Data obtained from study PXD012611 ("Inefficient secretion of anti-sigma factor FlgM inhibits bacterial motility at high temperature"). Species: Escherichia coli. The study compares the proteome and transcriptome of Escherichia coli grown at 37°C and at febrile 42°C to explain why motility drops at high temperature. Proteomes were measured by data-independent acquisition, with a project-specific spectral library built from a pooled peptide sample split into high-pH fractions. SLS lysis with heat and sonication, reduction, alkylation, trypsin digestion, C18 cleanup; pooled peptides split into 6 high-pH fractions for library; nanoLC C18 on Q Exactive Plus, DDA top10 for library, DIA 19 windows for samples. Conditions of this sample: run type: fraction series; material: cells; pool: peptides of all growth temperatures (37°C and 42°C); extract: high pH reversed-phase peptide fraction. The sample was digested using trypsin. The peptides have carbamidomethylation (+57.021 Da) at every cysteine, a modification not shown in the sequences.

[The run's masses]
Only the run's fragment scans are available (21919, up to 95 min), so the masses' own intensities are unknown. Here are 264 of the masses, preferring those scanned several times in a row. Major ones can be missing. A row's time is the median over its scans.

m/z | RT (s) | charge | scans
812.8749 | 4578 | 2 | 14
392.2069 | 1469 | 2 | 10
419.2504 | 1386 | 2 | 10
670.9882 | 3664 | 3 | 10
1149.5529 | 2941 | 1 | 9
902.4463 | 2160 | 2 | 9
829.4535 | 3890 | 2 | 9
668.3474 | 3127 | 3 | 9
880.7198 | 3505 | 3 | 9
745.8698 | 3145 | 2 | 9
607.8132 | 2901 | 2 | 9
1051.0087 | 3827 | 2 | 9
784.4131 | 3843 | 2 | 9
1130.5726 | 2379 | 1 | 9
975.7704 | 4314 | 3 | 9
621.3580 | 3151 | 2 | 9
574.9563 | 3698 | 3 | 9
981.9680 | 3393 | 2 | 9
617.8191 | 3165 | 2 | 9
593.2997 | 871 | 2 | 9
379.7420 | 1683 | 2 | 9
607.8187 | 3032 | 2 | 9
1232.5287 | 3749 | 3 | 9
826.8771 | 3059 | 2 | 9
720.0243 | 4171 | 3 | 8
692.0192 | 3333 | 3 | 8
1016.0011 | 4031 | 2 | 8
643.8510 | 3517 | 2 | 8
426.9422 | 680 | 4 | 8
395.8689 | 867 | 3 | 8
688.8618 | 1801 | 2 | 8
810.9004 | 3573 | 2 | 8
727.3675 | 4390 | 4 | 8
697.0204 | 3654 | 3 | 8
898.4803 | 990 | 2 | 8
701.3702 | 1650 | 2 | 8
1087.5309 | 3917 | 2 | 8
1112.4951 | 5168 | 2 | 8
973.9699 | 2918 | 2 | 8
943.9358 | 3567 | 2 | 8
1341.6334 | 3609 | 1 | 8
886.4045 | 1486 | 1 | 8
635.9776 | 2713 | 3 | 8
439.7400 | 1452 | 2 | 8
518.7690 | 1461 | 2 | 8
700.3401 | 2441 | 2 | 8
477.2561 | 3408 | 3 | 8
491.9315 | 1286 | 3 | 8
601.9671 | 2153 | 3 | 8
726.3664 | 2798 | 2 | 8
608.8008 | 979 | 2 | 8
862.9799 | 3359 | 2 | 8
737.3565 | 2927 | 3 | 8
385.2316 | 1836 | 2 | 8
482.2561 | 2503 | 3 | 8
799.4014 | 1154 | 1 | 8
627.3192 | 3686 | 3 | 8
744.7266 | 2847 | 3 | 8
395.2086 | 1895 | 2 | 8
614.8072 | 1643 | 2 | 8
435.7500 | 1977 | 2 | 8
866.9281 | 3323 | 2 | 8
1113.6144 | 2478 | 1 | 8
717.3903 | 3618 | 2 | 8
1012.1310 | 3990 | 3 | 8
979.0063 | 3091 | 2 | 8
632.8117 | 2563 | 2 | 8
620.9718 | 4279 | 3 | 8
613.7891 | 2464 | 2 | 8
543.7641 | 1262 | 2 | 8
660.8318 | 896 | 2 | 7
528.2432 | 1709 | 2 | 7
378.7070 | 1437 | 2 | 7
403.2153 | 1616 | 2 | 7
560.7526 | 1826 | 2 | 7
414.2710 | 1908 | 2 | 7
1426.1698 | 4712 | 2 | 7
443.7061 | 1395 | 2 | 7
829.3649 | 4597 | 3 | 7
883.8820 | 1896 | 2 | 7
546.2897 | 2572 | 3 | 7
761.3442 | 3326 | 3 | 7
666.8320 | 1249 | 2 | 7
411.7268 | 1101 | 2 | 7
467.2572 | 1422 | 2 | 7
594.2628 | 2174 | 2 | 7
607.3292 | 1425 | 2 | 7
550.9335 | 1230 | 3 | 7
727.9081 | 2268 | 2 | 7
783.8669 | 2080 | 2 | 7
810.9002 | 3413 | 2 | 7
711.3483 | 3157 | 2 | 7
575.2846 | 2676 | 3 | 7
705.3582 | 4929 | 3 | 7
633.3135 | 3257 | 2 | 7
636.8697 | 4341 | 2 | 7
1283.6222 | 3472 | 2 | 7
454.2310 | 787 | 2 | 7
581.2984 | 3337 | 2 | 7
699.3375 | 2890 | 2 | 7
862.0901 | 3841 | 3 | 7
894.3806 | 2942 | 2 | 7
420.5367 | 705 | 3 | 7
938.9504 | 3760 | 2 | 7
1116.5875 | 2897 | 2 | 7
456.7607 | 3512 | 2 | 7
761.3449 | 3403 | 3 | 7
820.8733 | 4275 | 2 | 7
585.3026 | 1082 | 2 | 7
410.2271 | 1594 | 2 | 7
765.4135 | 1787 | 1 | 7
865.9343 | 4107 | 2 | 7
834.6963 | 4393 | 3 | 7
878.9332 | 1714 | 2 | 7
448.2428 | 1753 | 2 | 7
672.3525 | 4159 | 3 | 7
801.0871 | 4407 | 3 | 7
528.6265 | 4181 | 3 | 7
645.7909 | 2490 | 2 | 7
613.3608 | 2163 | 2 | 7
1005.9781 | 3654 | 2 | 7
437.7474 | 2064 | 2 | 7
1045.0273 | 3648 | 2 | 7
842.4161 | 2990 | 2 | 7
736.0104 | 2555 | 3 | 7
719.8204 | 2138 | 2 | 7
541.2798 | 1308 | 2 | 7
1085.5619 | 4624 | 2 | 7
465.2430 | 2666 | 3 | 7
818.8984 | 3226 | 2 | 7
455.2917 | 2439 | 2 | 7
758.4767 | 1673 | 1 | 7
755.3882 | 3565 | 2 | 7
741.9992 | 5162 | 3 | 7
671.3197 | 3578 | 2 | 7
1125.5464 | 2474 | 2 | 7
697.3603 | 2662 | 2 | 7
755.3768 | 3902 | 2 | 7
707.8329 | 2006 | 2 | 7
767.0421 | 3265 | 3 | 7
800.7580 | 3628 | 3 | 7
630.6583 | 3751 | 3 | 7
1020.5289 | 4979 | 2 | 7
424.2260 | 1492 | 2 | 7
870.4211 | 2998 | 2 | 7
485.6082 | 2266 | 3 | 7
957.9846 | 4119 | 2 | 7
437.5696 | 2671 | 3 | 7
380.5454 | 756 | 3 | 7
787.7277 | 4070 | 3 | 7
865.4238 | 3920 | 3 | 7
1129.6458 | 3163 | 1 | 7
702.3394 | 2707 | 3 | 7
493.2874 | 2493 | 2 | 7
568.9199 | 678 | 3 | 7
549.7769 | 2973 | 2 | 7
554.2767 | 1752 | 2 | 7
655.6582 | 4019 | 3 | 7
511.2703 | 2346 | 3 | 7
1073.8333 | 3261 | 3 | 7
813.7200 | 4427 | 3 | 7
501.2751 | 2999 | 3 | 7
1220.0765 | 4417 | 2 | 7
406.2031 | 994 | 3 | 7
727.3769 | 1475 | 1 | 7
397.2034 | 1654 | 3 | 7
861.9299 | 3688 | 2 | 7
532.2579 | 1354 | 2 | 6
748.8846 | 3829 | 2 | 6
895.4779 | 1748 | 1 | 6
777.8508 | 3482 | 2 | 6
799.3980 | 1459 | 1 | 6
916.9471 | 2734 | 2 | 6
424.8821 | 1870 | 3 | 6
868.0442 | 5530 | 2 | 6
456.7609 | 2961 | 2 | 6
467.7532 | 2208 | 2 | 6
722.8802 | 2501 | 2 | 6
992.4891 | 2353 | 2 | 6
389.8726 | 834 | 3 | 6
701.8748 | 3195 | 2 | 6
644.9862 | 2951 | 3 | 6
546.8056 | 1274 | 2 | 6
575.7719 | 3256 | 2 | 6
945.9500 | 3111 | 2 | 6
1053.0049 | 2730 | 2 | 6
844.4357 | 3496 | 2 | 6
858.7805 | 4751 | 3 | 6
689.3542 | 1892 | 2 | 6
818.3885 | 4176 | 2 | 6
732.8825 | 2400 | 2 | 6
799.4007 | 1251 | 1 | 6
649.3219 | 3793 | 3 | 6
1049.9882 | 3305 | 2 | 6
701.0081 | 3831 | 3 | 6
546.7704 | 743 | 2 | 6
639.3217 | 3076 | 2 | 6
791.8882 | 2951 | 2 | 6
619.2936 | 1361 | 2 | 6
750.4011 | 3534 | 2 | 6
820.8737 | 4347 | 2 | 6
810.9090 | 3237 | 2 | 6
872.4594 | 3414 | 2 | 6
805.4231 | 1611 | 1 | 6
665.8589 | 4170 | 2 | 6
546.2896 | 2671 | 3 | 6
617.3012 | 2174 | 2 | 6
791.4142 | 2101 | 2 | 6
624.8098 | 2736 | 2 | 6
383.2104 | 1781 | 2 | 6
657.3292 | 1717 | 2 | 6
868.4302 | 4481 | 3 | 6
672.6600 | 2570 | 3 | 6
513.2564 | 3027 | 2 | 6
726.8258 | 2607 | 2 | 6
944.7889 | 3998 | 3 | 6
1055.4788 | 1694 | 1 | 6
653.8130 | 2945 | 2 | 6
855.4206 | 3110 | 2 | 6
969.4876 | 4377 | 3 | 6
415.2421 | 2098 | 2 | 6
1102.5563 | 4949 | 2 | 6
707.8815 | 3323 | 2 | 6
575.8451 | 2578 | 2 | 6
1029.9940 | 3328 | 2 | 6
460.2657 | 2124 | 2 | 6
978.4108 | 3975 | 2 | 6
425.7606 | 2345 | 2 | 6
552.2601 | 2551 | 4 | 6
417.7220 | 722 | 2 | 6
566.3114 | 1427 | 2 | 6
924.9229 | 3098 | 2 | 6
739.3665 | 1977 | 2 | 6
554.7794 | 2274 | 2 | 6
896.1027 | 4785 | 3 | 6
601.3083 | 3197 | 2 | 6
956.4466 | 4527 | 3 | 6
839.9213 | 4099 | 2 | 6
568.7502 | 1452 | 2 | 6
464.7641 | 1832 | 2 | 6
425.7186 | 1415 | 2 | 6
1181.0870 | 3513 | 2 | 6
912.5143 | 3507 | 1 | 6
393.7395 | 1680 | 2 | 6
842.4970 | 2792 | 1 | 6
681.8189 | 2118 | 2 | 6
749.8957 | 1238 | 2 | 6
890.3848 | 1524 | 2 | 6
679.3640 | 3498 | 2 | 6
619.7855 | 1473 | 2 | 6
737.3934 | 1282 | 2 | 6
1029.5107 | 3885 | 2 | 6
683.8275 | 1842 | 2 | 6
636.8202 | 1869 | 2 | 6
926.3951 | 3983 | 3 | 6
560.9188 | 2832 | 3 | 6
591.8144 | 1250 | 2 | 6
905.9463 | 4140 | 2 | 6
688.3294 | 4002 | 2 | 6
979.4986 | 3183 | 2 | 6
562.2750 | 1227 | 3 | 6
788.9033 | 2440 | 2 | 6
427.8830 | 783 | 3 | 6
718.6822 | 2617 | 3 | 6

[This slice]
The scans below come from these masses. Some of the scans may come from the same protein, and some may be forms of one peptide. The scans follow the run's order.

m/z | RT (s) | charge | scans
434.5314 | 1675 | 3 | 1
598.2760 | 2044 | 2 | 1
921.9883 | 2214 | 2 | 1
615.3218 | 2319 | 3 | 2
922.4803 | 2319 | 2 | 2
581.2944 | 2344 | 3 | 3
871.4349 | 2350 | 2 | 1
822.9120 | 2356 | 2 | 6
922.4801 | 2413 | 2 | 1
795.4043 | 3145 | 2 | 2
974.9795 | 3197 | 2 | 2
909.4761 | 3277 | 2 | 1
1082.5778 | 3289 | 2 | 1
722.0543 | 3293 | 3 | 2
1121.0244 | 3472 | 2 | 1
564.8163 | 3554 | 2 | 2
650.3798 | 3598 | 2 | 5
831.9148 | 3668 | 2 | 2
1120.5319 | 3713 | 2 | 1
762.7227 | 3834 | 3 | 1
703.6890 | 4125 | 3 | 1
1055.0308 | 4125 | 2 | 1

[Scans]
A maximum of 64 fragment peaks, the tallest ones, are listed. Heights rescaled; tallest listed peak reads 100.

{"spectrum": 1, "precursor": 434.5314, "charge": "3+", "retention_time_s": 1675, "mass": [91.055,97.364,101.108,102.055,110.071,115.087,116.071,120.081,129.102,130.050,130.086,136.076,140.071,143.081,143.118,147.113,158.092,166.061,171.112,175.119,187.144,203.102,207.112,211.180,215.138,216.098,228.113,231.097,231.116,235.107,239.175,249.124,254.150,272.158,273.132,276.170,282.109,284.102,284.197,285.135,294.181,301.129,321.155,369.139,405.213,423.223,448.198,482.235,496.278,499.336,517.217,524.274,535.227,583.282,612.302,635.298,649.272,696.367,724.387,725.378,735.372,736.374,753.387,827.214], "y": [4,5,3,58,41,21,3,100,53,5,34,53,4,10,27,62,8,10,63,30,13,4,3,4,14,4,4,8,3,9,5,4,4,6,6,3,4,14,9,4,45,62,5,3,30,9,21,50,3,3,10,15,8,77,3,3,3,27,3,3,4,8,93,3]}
Rank 1: YHFSNETEFK [0.99]
What each peak is: 101.108 -> imm K, 102.055 -> imm E, 110.071 -> imm H, 120.081 -> imm F, 129.102 -> y1-H2O, 130.086 -> y1-NH3, 136.076 -> imm Y, 147.113 -> y1, 203.102 -> internal ET-CO, 207.112 -> internal FS-CO, 231.097 -> internal ET, 235.107 -> internal FS, 273.132 -> a2, 276.170 -> y2-H2O, 285.135 -> internal HF, 294.181 -> y2, 301.129 -> b2, 405.213 -> y3-H2O, 423.223 -> y3, 448.198 -> b3, 517.217 -> b4-H2O, 524.274 -> y4, 535.227 -> b4, 635.298 -> y5-H2O, 649.272 -> b5

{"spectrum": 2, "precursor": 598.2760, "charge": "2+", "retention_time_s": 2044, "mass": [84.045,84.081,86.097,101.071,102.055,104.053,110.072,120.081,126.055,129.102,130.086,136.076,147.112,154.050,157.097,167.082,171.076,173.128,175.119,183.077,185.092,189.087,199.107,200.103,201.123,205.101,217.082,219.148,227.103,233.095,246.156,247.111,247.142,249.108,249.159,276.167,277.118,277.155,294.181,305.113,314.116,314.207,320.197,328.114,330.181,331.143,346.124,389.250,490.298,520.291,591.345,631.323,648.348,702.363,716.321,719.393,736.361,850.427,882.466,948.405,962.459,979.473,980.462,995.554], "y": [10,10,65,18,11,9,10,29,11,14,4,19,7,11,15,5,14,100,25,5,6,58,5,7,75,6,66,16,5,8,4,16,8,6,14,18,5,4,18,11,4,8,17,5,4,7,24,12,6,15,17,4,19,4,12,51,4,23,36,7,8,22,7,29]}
Rank 1: SEEMAQMITR [0.99]
What each peak is: 84.045 -> imm E-H2O, 86.097 -> imm L/I, 101.071 -> imm Q, 102.055 -> imm E, 104.053 -> imm M, 175.119 -> y1, 189.087 -> a2, 217.082 -> b2, 276.167 -> y2, 328.114 -> b3-H2O, 331.143 -> internal MAQ, 346.124 -> b3, 389.250 -> y3, 520.291 -> y4, 631.323 -> y5-NH3, 648.348 -> y5, 702.363 -> y6-NH3, 719.393 -> y6, 850.427 -> y7, 979.473 -> y8
Apparently also in the isolation window: TVIYQTTITR/2 at m/z 598.34, with 201.123 -> b2, 314.207 -> b3, 490.298 -> y4, 591.345 -> y5, 882.466 -> y7, 995.554 -> y8

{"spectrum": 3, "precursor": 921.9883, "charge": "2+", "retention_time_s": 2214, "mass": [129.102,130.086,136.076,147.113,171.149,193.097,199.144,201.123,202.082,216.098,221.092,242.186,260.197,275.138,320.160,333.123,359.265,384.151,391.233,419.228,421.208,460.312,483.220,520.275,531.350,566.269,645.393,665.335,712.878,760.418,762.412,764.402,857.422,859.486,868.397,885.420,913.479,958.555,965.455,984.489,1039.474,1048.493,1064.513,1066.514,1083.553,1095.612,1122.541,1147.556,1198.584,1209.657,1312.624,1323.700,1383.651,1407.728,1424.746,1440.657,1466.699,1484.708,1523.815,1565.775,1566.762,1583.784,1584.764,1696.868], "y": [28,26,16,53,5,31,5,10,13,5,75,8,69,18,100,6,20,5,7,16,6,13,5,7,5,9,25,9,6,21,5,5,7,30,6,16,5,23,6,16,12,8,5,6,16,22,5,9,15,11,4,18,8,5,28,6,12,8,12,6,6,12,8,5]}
Rank 1: GYVVTNNHVVDNATVIK [0.99]
What each peak is: 129.102 -> y1-H2O, 130.086 -> y1-NH3, 136.076 -> imm Y, 147.113 -> y1, 171.149 -> internal VV-CO, 193.097 -> a2, 199.144 -> internal VV, 201.123 -> internal VT, 216.098 -> internal TN, 221.092 -> b2, 242.186 -> y2-H2O, 260.197 -> y2, 320.160 -> b3, 359.265 -> y3, 391.233 -> a4, 419.228 -> b4, 460.312 -> y4, 520.275 -> b5, 531.350 -> y5, 645.393 -> y6, 712.878 -> y13++, 760.418 -> y7, 762.412 -> y14++, 857.422 -> a8, 859.486 -> y8, 868.397 -> b8-NH3, 885.420 -> b8, 913.479 -> prec-NH3++, 958.555 -> y9, 984.489 -> b9, 1083.553 -> b10, 1095.612 -> y10, 1198.584 -> b11, 1209.657 -> y11, 1312.624 -> b12, 1323.700 -> y12, 1407.728 -> y13-NH3, 1424.746 -> y13, 1466.699 -> b14-H2O, 1484.708 -> b14, 1523.815 -> y14, 1565.775 -> b15-H2O, 1566.762 -> b15-NH3, 1583.784 -> b15, 1696.868 -> b16

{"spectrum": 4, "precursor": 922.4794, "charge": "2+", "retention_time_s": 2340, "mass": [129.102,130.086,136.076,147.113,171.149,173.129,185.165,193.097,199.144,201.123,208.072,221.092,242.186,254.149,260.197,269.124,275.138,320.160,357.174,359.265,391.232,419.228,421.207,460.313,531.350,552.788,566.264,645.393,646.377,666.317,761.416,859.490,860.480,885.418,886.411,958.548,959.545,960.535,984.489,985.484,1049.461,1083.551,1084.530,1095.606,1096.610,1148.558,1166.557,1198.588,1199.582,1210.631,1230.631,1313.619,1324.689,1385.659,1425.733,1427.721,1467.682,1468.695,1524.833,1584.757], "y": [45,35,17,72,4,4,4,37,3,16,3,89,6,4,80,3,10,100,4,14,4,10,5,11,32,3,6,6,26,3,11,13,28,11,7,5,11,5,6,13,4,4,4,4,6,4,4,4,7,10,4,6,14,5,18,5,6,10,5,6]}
Compared with scan 3, the neutral mass is about 0.98 Da heavier. Shared peaks include scan 3's b9, b10, b11, y1, y2, y3, y4 and y5. Shifted by that mass: scan 3's b12 to 1313.619, b15 to 1584.757, y6 to 646.377, y7 to 761.416, y8 to 860.480.
Rank 1: GYVVTNNHVVDN[Deamidated]ATVIK [0.98]
What each peak is: 129.102 -> y1-H2O, 130.086 -> y1-NH3, 136.076 -> imm Y, 147.113 -> y1, 171.149 -> internal VV-CO, 173.129 -> internal VT-CO, 193.097 -> a2, 199.144 -> internal VV, 201.123 -> internal VT, 221.092 -> b2, 242.186 -> y2-H2O, 260.197 -> y2, 320.160 -> b3, 359.265 -> y3, 391.232 -> a4, 419.228 -> b4, 460.313 -> y4, 531.350 -> y5, 646.377 -> y6, 761.416 -> y7, 860.480 -> y8, 885.418 -> b8, 959.545 -> y9, 984.489 -> b9, 1083.551 -> b10, 1096.610 -> y10, 1198.588 -> b11, 1210.631 -> y11, 1313.619 -> b12, 1324.689 -> y12, 1425.733 -> y13, 1467.682 -> b14-H2O, 1468.695 -> b14-H2O 13C, 1584.757 -> b15

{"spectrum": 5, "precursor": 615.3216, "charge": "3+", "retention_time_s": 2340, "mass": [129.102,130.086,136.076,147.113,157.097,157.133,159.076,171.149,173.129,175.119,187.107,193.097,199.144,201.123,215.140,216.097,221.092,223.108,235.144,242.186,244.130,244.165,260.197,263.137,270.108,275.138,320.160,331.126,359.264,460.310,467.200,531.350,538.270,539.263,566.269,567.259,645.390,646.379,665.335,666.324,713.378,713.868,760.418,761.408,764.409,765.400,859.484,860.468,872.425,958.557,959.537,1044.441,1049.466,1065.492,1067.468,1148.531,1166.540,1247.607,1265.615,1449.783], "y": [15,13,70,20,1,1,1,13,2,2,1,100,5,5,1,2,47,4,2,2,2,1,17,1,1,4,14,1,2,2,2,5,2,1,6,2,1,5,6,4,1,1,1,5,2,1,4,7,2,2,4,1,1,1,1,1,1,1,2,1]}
The same neutral mass as scan 4, in a different charge state and at about the same time. Shared peaks include scan 4's y2, y3, y4, y5, y6, y7, y8 and y9.
Rank 1: GYVVTNNHVVDN[Deamidated]ATVIK [0.90]
What each peak is: 129.102 -> y1-H2O, 130.086 -> y1-NH3, 136.076 -> imm Y, 147.113 -> y1, 171.149 -> internal VV-CO, 173.129 -> internal VT-CO, 193.097 -> a2, 199.144 -> internal VV, 201.123 -> internal VT, 216.097 -> internal TN, 221.092 -> b2, 235.144 -> internal YV-CO, 242.186 -> y2-H2O, 260.197 -> y2, 263.137 -> internal YV, 320.160 -> b3, 359.264 -> y3, 460.310 -> y4, 467.200 -> internal TNNH, 531.350 -> y5, 646.379 -> y6, 713.378 -> y13++, 761.408 -> y7, 860.468 -> y8, 959.537 -> y9

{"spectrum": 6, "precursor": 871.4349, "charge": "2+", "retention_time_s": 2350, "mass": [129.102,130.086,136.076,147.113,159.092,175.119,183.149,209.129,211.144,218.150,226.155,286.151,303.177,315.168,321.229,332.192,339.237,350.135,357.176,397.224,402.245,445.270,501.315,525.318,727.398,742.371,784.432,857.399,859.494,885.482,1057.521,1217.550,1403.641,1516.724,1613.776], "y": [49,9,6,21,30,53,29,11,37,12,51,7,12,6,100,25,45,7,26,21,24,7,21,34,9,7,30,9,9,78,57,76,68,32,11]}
Rank 1: KPLWCGDTGPEVVQR [0.99]
What each peak is: 159.092 -> imm W, 175.119 -> y1, 183.149 -> internal PL-CO, 209.129 -> b2-NH3, 211.144 -> internal PL, 226.155 -> b2, 286.151 -> y2-NH3, 303.177 -> y2, 321.229 -> b3-H2O, 339.237 -> b3, 397.224 -> internal PLW, 402.245 -> y3, 501.315 -> y4, 525.318 -> b4, 742.371 -> b6, 784.432 -> y7, 857.399 -> b7, 885.482 -> y8, 1057.521 -> y10, 1217.550 -> y11, 1403.641 -> y12, 1516.724 -> y13, 1613.776 -> y14

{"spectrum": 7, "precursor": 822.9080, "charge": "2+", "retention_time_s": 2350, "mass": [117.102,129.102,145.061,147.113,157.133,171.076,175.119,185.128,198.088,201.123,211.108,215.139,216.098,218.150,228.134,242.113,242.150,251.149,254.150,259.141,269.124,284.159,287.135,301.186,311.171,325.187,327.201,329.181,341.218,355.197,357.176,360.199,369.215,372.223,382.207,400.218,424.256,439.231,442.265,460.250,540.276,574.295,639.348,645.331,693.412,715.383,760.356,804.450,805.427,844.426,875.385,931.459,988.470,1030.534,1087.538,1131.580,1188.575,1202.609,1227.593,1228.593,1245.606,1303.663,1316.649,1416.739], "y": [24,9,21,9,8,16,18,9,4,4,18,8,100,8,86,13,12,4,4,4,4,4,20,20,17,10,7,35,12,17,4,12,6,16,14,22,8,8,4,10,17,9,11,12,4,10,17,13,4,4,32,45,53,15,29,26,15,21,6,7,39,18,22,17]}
Rank 1: no confident match

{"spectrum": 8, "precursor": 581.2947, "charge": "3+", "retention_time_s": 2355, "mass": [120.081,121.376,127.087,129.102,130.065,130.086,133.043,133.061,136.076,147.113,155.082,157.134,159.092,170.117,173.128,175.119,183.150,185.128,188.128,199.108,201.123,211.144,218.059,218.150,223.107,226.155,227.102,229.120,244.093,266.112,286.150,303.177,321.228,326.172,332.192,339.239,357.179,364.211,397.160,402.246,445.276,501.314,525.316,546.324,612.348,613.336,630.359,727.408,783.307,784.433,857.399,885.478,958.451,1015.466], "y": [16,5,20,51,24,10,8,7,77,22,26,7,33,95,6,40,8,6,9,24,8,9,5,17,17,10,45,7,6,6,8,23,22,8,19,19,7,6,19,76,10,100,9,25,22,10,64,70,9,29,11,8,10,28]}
The same neutral mass as scan 6, in a different charge state and at about the same time. Recurring here: scan 6's b4, b7, y1, y2, y3, y4, y7 and y8.
Rank 1: KPLWCGDTGPEVVQR [0.99]
What each peak is: 127.087 -> internal GP-CO, 133.043 -> imm C(cam), 155.082 -> internal GP, 159.092 -> imm W, 175.119 -> y1, 183.150 -> internal PL-CO, 199.108 -> internal PE-CO, 201.123 -> internal EV-CO, 211.144 -> internal PL, 218.059 -> internal CG, 226.155 -> b2, 227.102 -> internal PE, 229.120 -> internal EV, 286.150 -> y2-NH3, 303.177 -> y2, 321.228 -> b3-H2O, 326.172 -> internal PEV, 339.239 -> b3, 364.211 -> y6++, 402.246 -> y3, 501.314 -> y4, 525.316 -> b4, 612.348 -> y5-H2O, 613.336 -> y5-NH3, 630.359 -> y5, 727.408 -> y6, 784.433 -> y7, 857.399 -> b7, 885.478 -> y8, 958.451 -> b8, 1015.466 -> b9

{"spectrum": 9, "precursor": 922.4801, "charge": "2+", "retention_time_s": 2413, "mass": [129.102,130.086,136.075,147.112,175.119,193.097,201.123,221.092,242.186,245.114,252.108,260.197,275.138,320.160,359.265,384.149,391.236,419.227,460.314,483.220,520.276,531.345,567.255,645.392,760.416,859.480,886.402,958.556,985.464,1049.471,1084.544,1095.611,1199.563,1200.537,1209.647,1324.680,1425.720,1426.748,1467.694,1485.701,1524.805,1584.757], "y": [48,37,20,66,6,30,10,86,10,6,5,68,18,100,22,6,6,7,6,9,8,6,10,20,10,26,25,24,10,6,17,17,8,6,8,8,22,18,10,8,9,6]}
The same precursor as scan 4. A modification may sit on another residue here, which would move the fragments between the two sites. Recurring here: scan 4's b15, y1, y2, y3, y4, y5, y12 and y13.
Rank 1: GYVVTN[Deamidated]NHVVDNATVIK [0.90]; alternatively GYVVTNN[Deamidated]HVVDNATVIK [0.10]
Positional isomers that this scan does not fully resolve.
What each peak is for the first candidate: 129.102 -> y1-H2O, 130.086 -> y1-NH3, 136.075 -> imm Y, 147.112 -> y1, 193.097 -> a2, 201.123 -> internal VT, 221.092 -> b2, 242.186 -> y2-H2O, 252.108 -> internal NH, 260.197 -> y2, 320.160 -> b3, 359.265 -> y3, 391.236 -> a4, 419.227 -> b4, 460.314 -> y4, 520.276 -> b5, 531.345 -> y5, 645.392 -> y6, 760.416 -> y7, 859.480 -> y8, 886.402 -> b8, 958.556 -> y9, 985.464 -> b9, 1084.544 -> b10, 1095.611 -> y10, 1199.563 -> b11, 1209.647 -> y11, 1324.680 -> y12, 1425.720 -> y13, 1467.694 -> b14-H2O, 1485.701 -> b14, 1524.805 -> y14, 1584.757 -> b15

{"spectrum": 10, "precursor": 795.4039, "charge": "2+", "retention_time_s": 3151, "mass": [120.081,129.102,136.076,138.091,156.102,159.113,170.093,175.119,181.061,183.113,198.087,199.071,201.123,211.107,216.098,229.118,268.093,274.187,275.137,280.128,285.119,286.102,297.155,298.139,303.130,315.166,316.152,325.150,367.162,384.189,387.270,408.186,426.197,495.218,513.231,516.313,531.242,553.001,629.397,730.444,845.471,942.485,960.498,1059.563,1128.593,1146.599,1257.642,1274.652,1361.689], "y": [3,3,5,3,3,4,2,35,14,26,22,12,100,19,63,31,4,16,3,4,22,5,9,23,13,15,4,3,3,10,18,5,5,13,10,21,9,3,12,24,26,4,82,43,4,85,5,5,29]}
Rank 1: EVSQSVDDTIELVR [0.99]
What each peak is: 175.119 -> y1, 198.087 -> internal SQ-H2O, 201.123 -> a2, 211.107 -> b2-H2O, 216.098 -> internal SQ, 229.118 -> b2, 274.187 -> y2, 285.119 -> internal SQS-H2O, 297.155 -> internal VSQ-H2O, 298.139 -> b3-H2O, 303.130 -> internal SQS, 315.166 -> internal VSQ, 316.152 -> b3, 387.270 -> y3, 426.197 -> b4-H2O, 513.231 -> b5-H2O, 516.313 -> y4, 531.242 -> b5, 629.397 -> y5, 730.444 -> y6, 845.471 -> y7, 942.485 -> y8-H2O, 960.498 -> y8, 1059.563 -> y9, 1128.593 -> y10-H2O, 1146.599 -> y10, 1274.652 -> y11, 1361.689 -> y12

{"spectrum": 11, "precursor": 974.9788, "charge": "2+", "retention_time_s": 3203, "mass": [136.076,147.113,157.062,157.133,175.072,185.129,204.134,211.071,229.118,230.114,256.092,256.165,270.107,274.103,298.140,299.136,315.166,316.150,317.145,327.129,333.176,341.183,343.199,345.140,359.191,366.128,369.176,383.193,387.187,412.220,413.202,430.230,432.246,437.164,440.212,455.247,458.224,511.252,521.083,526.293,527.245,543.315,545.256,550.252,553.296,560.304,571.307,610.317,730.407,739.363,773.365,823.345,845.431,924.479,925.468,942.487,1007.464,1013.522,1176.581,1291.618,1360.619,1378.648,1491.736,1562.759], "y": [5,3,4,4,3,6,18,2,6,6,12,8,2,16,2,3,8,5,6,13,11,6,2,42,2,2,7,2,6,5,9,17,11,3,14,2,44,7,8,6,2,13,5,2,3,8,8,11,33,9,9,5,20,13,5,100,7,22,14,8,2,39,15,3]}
Rank 1: LN[Deamidated]SAAISDYAPN[Deamidated]GLQVEGK [0.98]
What each peak is: 136.076 -> imm Y, 147.113 -> y1, 157.133 -> internal AI-CO, 185.129 -> internal AI, 204.134 -> y2, 229.118 -> b2, 230.114 -> internal SAA, 256.092 -> internal N[Deamidated]SA-H2O, 256.165 -> internal AAI, 270.107 -> internal PN[Deamidated]G, 274.103 -> internal N[Deamidated]SA, 298.140 -> b3-H2O, 315.166 -> y3-H2O, 316.150 -> b3, 333.176 -> y3, 343.199 -> internal SAAI, 345.140 -> internal N[Deamidated]SAA, 359.191 -> a4, 366.128 -> internal SDY, 369.176 -> b4-H2O, 383.193 -> internal PN[Deamidated]GL, 387.187 -> b4, 430.230 -> a5, 432.246 -> y4, 437.164 -> internal SDYA, 440.212 -> b5-H2O, 458.224 -> b5, 511.252 -> internal PN[Deamidated]GLQ, 543.315 -> a6, 553.296 -> b6-H2O, 560.304 -> y5, 571.307 -> b6, 610.317 -> internal PN[Deamidated]GLQV, 730.407 -> y7, 773.365 -> b8, 845.431 -> y8, 924.479 -> y9-H2O, 925.468 -> y9-NH3, 942.487 -> y9, 1007.464 -> b10, 1013.522 -> y10, 1176.581 -> y11, 1291.618 -> y12, 1378.648 -> y13, 1491.736 -> y14, 1562.759 -> y15

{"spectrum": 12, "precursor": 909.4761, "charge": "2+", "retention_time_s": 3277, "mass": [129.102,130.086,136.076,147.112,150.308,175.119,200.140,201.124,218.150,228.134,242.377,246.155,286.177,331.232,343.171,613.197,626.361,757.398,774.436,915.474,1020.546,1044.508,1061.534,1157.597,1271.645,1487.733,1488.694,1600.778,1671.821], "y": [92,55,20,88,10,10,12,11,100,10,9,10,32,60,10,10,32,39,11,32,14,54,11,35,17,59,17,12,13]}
Rank 1: RGELGIMGTELNSELAK [0.99]
What each peak is: 129.102 -> y1-H2O, 130.086 -> y1-NH3, 147.112 -> y1, 200.140 -> y2-H2O, 201.124 -> y2-NH3, 218.150 -> y2, 228.134 -> internal LN, 331.232 -> y3, 343.171 -> b3, 626.361 -> b6, 757.398 -> b7, 774.436 -> y7, 915.474 -> b9, 1044.508 -> b10, 1061.534 -> y10, 1157.597 -> b11, 1271.645 -> b12, 1487.733 -> b14, 1600.778 -> b15, 1671.821 -> b16

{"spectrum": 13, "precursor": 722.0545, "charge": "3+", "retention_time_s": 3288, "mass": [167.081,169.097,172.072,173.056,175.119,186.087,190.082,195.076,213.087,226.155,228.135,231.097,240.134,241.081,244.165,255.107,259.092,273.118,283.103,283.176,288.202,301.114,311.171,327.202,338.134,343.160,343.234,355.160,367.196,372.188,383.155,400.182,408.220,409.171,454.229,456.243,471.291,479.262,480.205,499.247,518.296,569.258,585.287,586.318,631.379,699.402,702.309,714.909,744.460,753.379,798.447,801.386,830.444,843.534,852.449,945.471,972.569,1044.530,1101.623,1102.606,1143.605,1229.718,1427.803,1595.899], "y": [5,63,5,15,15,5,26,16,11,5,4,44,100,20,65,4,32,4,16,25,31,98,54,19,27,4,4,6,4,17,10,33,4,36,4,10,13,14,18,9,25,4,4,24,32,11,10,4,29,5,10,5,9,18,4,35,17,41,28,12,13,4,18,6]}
Rank 1: EEPAAAPAPTKEEVLLTEIR [0.99]
What each peak is: 175.119 -> y1, 231.097 -> a2, 240.134 -> internal PAA, 241.081 -> b2-H2O, 259.092 -> b2, 288.202 -> y2, 311.171 -> internal PAAA, 327.202 -> internal PTK, 338.134 -> b3-H2O, 367.196 -> internal PAPT, 409.171 -> b4-H2O, 456.243 -> internal PTKE, 479.262 -> internal PAAAPA, 480.205 -> b5-H2O, 518.296 -> y4, 569.258 -> b6, 585.287 -> internal PTKEE, 631.379 -> y5, 744.460 -> y6, 798.447 -> y14++, 843.534 -> y7, 972.569 -> y8, 1101.623 -> y9, 1229.718 -> y10, 1427.803 -> y12, 1595.899 -> y14

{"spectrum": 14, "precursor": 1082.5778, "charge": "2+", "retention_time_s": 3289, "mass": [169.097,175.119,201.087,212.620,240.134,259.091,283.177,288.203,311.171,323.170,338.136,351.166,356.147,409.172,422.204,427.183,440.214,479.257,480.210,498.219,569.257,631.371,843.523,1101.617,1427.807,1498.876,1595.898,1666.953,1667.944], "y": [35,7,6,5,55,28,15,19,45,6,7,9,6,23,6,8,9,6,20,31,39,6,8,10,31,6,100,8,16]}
The same neutral mass as scan 13, at another charge and at about the same time. Recurring here: scan 13's b6, y1, y2, y5, y7, y9, y12 and y14.
Rank 1: EEPAAAPAPTKEEVLLTEIR [0.99]
What each peak is: 169.097 -> internal PA, 175.119 -> y1, 240.134 -> internal PAA, 259.091 -> b2, 288.203 -> y2, 311.171 -> internal PAAA, 338.136 -> b3-H2O, 356.147 -> b3, 409.172 -> b4-H2O, 427.183 -> b4, 480.210 -> b5-H2O, 498.219 -> b5, 569.257 -> b6, 631.371 -> y5, 843.523 -> y7, 1101.617 -> y9, 1427.807 -> y12, 1595.898 -> y14, 1666.953 -> y15, 1667.944 -> y15 13C

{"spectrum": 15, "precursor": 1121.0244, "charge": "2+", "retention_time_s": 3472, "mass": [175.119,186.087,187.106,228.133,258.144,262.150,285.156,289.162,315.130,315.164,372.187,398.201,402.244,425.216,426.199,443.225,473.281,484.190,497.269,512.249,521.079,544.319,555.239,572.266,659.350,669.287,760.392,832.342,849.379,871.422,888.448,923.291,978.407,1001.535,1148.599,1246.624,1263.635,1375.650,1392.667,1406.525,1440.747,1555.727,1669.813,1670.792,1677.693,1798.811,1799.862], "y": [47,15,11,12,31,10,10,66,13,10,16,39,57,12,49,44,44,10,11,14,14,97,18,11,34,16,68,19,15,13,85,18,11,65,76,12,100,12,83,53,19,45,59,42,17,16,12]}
Rank 1: SGLNAENYEN[Deamidated]FIQTDAAINR [0.99]
What each peak is: 175.119 -> y1, 186.087 -> internal NA, 228.133 -> internal LN, 258.144 -> b3, 285.156 -> internal GLN, 289.162 -> y2, 315.130 -> internal NAE, 372.187 -> b4, 402.244 -> y3, 425.216 -> b5-H2O, 426.199 -> b5-NH3, 443.225 -> b5, 473.281 -> y4, 544.319 -> y5, 555.239 -> b6-NH3, 572.266 -> b6, 659.350 -> y6, 669.287 -> b7-NH3, 760.392 -> y7, 832.342 -> b8-NH3, 849.379 -> b8, 871.422 -> y8-NH3, 888.448 -> y8, 978.407 -> b9, 1001.535 -> y9, 1148.599 -> y10, 1246.624 -> y11-NH3, 1263.635 -> y11, 1375.650 -> y12-NH3, 1392.667 -> y12, 1555.727 -> y13, 1798.811 -> y15

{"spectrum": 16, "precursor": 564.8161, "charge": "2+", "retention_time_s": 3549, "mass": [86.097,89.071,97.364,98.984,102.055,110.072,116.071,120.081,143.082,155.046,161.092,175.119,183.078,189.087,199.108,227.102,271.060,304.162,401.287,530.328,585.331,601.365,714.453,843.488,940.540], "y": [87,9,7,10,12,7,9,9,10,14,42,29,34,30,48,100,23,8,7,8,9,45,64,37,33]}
Rank 1: TSPELAELLR [0.99]
What each peak is: 86.097 -> imm L/I, 102.055 -> imm E, 161.092 -> a2, 175.119 -> y1, 189.087 -> b2, 199.108 -> internal PE-CO, 227.102 -> internal PE, 401.287 -> y3, 530.328 -> y4, 601.365 -> y5, 714.453 -> y6, 843.488 -> y7, 940.540 -> y8

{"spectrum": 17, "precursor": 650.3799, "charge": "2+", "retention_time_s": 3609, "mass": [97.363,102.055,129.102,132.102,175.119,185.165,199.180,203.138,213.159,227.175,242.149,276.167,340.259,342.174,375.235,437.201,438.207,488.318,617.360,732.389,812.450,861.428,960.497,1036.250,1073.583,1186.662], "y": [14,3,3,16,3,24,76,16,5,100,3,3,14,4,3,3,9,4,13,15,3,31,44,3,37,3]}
Rank 1: LILASTSPWRR [0.90]
What each peak is: 175.119 -> y1, 199.180 -> a2, 227.175 -> b2, 340.259 -> b3, 960.497 -> y8, 1073.583 -> y9, 1186.662 -> y10

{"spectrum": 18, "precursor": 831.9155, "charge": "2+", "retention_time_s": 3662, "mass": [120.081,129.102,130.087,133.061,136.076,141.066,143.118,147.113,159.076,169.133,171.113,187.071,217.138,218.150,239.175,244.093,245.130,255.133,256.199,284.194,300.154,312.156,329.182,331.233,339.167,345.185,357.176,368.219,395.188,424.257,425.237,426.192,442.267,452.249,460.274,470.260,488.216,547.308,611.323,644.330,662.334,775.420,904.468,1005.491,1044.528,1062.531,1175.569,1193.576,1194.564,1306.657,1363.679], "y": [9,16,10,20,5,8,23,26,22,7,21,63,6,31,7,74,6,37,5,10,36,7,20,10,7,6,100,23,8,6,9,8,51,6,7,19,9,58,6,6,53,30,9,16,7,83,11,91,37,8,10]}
Relative to scan 12, the neutral mass is about 155.12 Da lighter. Shared peaks include scan 12's y1, y2 and y3.
Rank 1: GELGIMGTELN[Deamidated]SELAK [0.99]
What each peak is: 129.102 -> y1-H2O, 130.087 -> y1-NH3, 143.118 -> internal LG-CO, 147.113 -> y1, 159.076 -> a2, 171.113 -> internal LG, 187.071 -> b2, 217.138 -> internal IM-CO, 218.150 -> y2, 245.130 -> internal IM, 284.194 -> internal LGI, 300.154 -> b3, 329.182 -> a4, 331.233 -> y3, 339.167 -> b4-H2O, 357.176 -> b4, 442.267 -> y4-H2O, 452.249 -> b5-H2O, 460.274 -> y4, 470.260 -> b5, 547.308 -> y5, 644.330 -> y6-H2O, 662.334 -> y6, 775.420 -> y7, 904.468 -> y8, 1044.528 -> y10-H2O, 1062.531 -> y10, 1175.569 -> y11-H2O, 1193.576 -> y11, 1306.657 -> y12, 1363.679 -> y13

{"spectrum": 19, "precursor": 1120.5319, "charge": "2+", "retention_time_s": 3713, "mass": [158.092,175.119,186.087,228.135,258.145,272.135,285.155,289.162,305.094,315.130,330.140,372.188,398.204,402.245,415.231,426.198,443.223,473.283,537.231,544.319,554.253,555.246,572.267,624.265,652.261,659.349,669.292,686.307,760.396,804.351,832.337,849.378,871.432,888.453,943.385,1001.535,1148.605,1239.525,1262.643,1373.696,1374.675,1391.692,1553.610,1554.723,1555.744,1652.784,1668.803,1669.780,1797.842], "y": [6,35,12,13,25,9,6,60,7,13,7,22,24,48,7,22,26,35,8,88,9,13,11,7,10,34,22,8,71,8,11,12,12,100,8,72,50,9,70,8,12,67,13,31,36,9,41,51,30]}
Compared with scan 15, this peptide measures about 0.99 Da lighter. Recurring here: scan 15's y3, y4, y5, y6, y7, y8, y9 and y10. Moved by the same mass: scan 15's y11 to 1262.643, y12 to 1391.692, y15 to 1797.842.
Rank 1: SGLNAENYENFIQTDAAINR [0.99]
What each peak is: 158.092 -> y1-NH3, 175.119 -> y1, 186.087 -> internal NA, 228.135 -> internal LN, 258.145 -> b3, 272.135 -> y2-NH3, 285.155 -> internal GLN, 289.162 -> y2, 315.130 -> internal NAE, 372.188 -> b4, 402.245 -> y3, 415.231 -> a5, 426.198 -> b5-NH3, 443.223 -> b5, 473.283 -> y4, 544.319 -> y5, 554.253 -> b6-H2O, 555.246 -> b6-NH3, 572.267 -> b6, 659.349 -> y6, 686.307 -> b7, 760.396 -> y7, 849.378 -> b8, 871.432 -> y8-NH3, 888.453 -> y8, 1001.535 -> y9, 1148.605 -> y10, 1239.525 -> b11, 1262.643 -> y11, 1374.675 -> y12-NH3, 1391.692 -> y12, 1668.803 -> y14, 1797.842 -> y15

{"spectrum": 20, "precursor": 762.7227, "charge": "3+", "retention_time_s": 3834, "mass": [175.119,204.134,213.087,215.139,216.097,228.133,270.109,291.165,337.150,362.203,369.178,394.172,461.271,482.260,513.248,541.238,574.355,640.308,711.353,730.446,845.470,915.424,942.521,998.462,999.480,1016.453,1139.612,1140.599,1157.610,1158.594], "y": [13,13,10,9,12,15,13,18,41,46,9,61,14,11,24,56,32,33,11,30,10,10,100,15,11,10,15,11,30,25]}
Rank 1: no confident match

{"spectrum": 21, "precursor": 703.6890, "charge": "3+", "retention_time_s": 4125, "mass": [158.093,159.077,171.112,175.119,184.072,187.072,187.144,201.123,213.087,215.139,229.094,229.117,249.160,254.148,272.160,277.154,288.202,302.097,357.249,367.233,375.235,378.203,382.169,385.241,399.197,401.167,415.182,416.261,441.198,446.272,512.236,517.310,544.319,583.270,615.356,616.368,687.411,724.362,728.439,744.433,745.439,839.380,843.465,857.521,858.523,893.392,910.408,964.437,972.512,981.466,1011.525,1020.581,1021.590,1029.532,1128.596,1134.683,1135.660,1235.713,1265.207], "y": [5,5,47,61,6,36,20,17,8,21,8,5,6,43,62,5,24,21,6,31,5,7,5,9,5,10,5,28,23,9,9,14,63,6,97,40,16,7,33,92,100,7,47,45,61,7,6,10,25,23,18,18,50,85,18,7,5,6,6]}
Rank 1: GLNNPDLDAAVGEDLAQQLR [0.99]
What each peak is: 158.093 -> y1-NH3, 159.077 -> internal DA-CO, 171.112 -> b2, 175.119 -> y1, 187.072 -> internal DA, 201.123 -> internal DL-CO, 213.087 -> internal PD, 229.094 -> internal NN, 229.117 -> internal DL, 288.202 -> y2, 302.097 -> internal GED, 382.169 -> b4-NH3, 399.197 -> b4, 401.167 -> internal VGED, 415.182 -> internal DLDA, 416.261 -> y3, 441.198 -> internal PDLD, 512.236 -> internal PDLDA, 544.319 -> y4, 583.270 -> internal PDLDAA, 615.356 -> y5, 724.362 -> b7, 728.439 -> y6, 839.380 -> b8, 843.465 -> y7, 893.392 -> b9-NH3, 964.437 -> b10-NH3, 972.512 -> y8, 981.466 -> b10, 1011.525 -> y9-H2O, 1029.532 -> y9, 1128.596 -> y10
Apparently also in the isolation window: AVTLYLGAVAATVR/2 at m/z 702.91, with 272.160 -> b3, 375.235 -> y3, 385.241 -> b4, 446.272 -> y4, 517.310 -> y5, 687.411 -> y7, 744.433 -> y8, 857.521 -> y9, 1020.581 -> y10

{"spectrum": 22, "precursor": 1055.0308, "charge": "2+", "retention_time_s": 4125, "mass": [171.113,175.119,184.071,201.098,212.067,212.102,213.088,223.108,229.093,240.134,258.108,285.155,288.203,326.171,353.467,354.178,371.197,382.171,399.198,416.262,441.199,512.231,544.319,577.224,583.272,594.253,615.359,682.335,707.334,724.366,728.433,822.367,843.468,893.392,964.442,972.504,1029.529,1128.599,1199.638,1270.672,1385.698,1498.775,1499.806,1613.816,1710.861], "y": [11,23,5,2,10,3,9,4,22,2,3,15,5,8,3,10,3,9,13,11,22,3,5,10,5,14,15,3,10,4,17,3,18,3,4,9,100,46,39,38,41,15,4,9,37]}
Same neutral mass as scan 21, at another charge and at about the same time. Recurring here: scan 21's y3, y4, y5, y6, y7, y8, y9 and y10.
Rank 1: GLNNPDLDAAVGEDLAQQLR [0.99]
What each peak is: 171.113 -> b2, 175.119 -> y1, 201.098 -> internal NN-CO, 212.102 -> internal NP, 213.088 -> internal PD, 229.093 -> internal NN, 258.108 -> internal DAA, 285.155 -> b3, 288.203 -> y2, 326.171 -> internal PDL, 382.171 -> b4-NH3, 399.198 -> b4, 416.262 -> y3, 441.199 -> internal PDLD, 512.231 -> internal PDLDA, 544.319 -> y4, 583.272 -> internal PDLDAA, 594.253 -> b6-NH3, 615.359 -> y5, 707.334 -> b7-NH3, 724.366 -> b7, 728.433 -> y6, 822.367 -> b8-NH3, 843.468 -> y7, 893.392 -> b9-NH3, 964.442 -> b10-NH3, 972.504 -> y8, 1029.529 -> y9, 1128.599 -> y10, 1199.638 -> y11, 1270.672 -> y12, 1385.698 -> y13, 1498.775 -> y14, 1613.816 -> y15, 1710.861 -> y16

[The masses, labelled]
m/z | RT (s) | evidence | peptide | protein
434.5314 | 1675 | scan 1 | YHFSNETEFK | yffR
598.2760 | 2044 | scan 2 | SEEMAQMITR | sad
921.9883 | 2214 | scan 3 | GYVVTNNHVVDNATVIK | degP
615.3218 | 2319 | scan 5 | GYVVTNNHVVDN[Deamidated]ATVIK | degP
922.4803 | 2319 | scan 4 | GYVVTNNHVVDN[Deamidated]ATVIK | degP
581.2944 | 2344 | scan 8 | KPLWCGDTGPEVVQR | ybgI
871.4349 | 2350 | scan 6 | KPLWCGDTGPEVVQR | ybgI
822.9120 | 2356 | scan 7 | no label | -
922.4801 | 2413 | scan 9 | GYVVTN[Deamidated]NHVVDNATVIK (site uncertain) | degP
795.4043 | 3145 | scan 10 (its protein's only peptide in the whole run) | EVSQSVDDTIELVR | frmR (rests on one peptide)
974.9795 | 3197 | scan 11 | LN[Deamidated]SAAISDYAPN[Deamidated]GLQVEGK | ybgI
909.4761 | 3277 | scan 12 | RGELGIMGTELNSELAK | degP
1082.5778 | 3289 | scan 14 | EEPAAAPAPTKEEVLLTEIR | mscL
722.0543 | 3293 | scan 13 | EEPAAAPAPTKEEVLLTEIR | mscL
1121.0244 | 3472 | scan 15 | SGLNAENYEN[Deamidated]FIQTDAAINR | degP
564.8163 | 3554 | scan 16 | TSPELAELLR | yjbR
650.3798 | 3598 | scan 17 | LILASTSPWRR | yceF
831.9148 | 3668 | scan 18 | GELGIMGTELN[Deamidated]SELAK | degP
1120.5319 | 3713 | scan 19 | SGLNAENYENFIQTDAAINR | degP
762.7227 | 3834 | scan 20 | no label | -
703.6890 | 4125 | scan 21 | GLNNPDLDAAVGEDLAQQLR | prfC
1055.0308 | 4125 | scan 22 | GLNNPDLDAAVGEDLAQQLR | prfC

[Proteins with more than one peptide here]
- Scans 3, 4, 5, 9, 12, 15, 18 and 19: 4 peptides of Periplasmic serine endoprotease DegP (degP, P0C0V1). These scans cover residues 124-140, 214-233 and 288-304 of its 474 residues.
- Scans 6, 8 and 11: 2 peptides of GTP cyclohydrolase 1 type 2 homolog (ybgI, P0AFP8). These scans cover residues 14-32 and 153-167 of its 247 residues.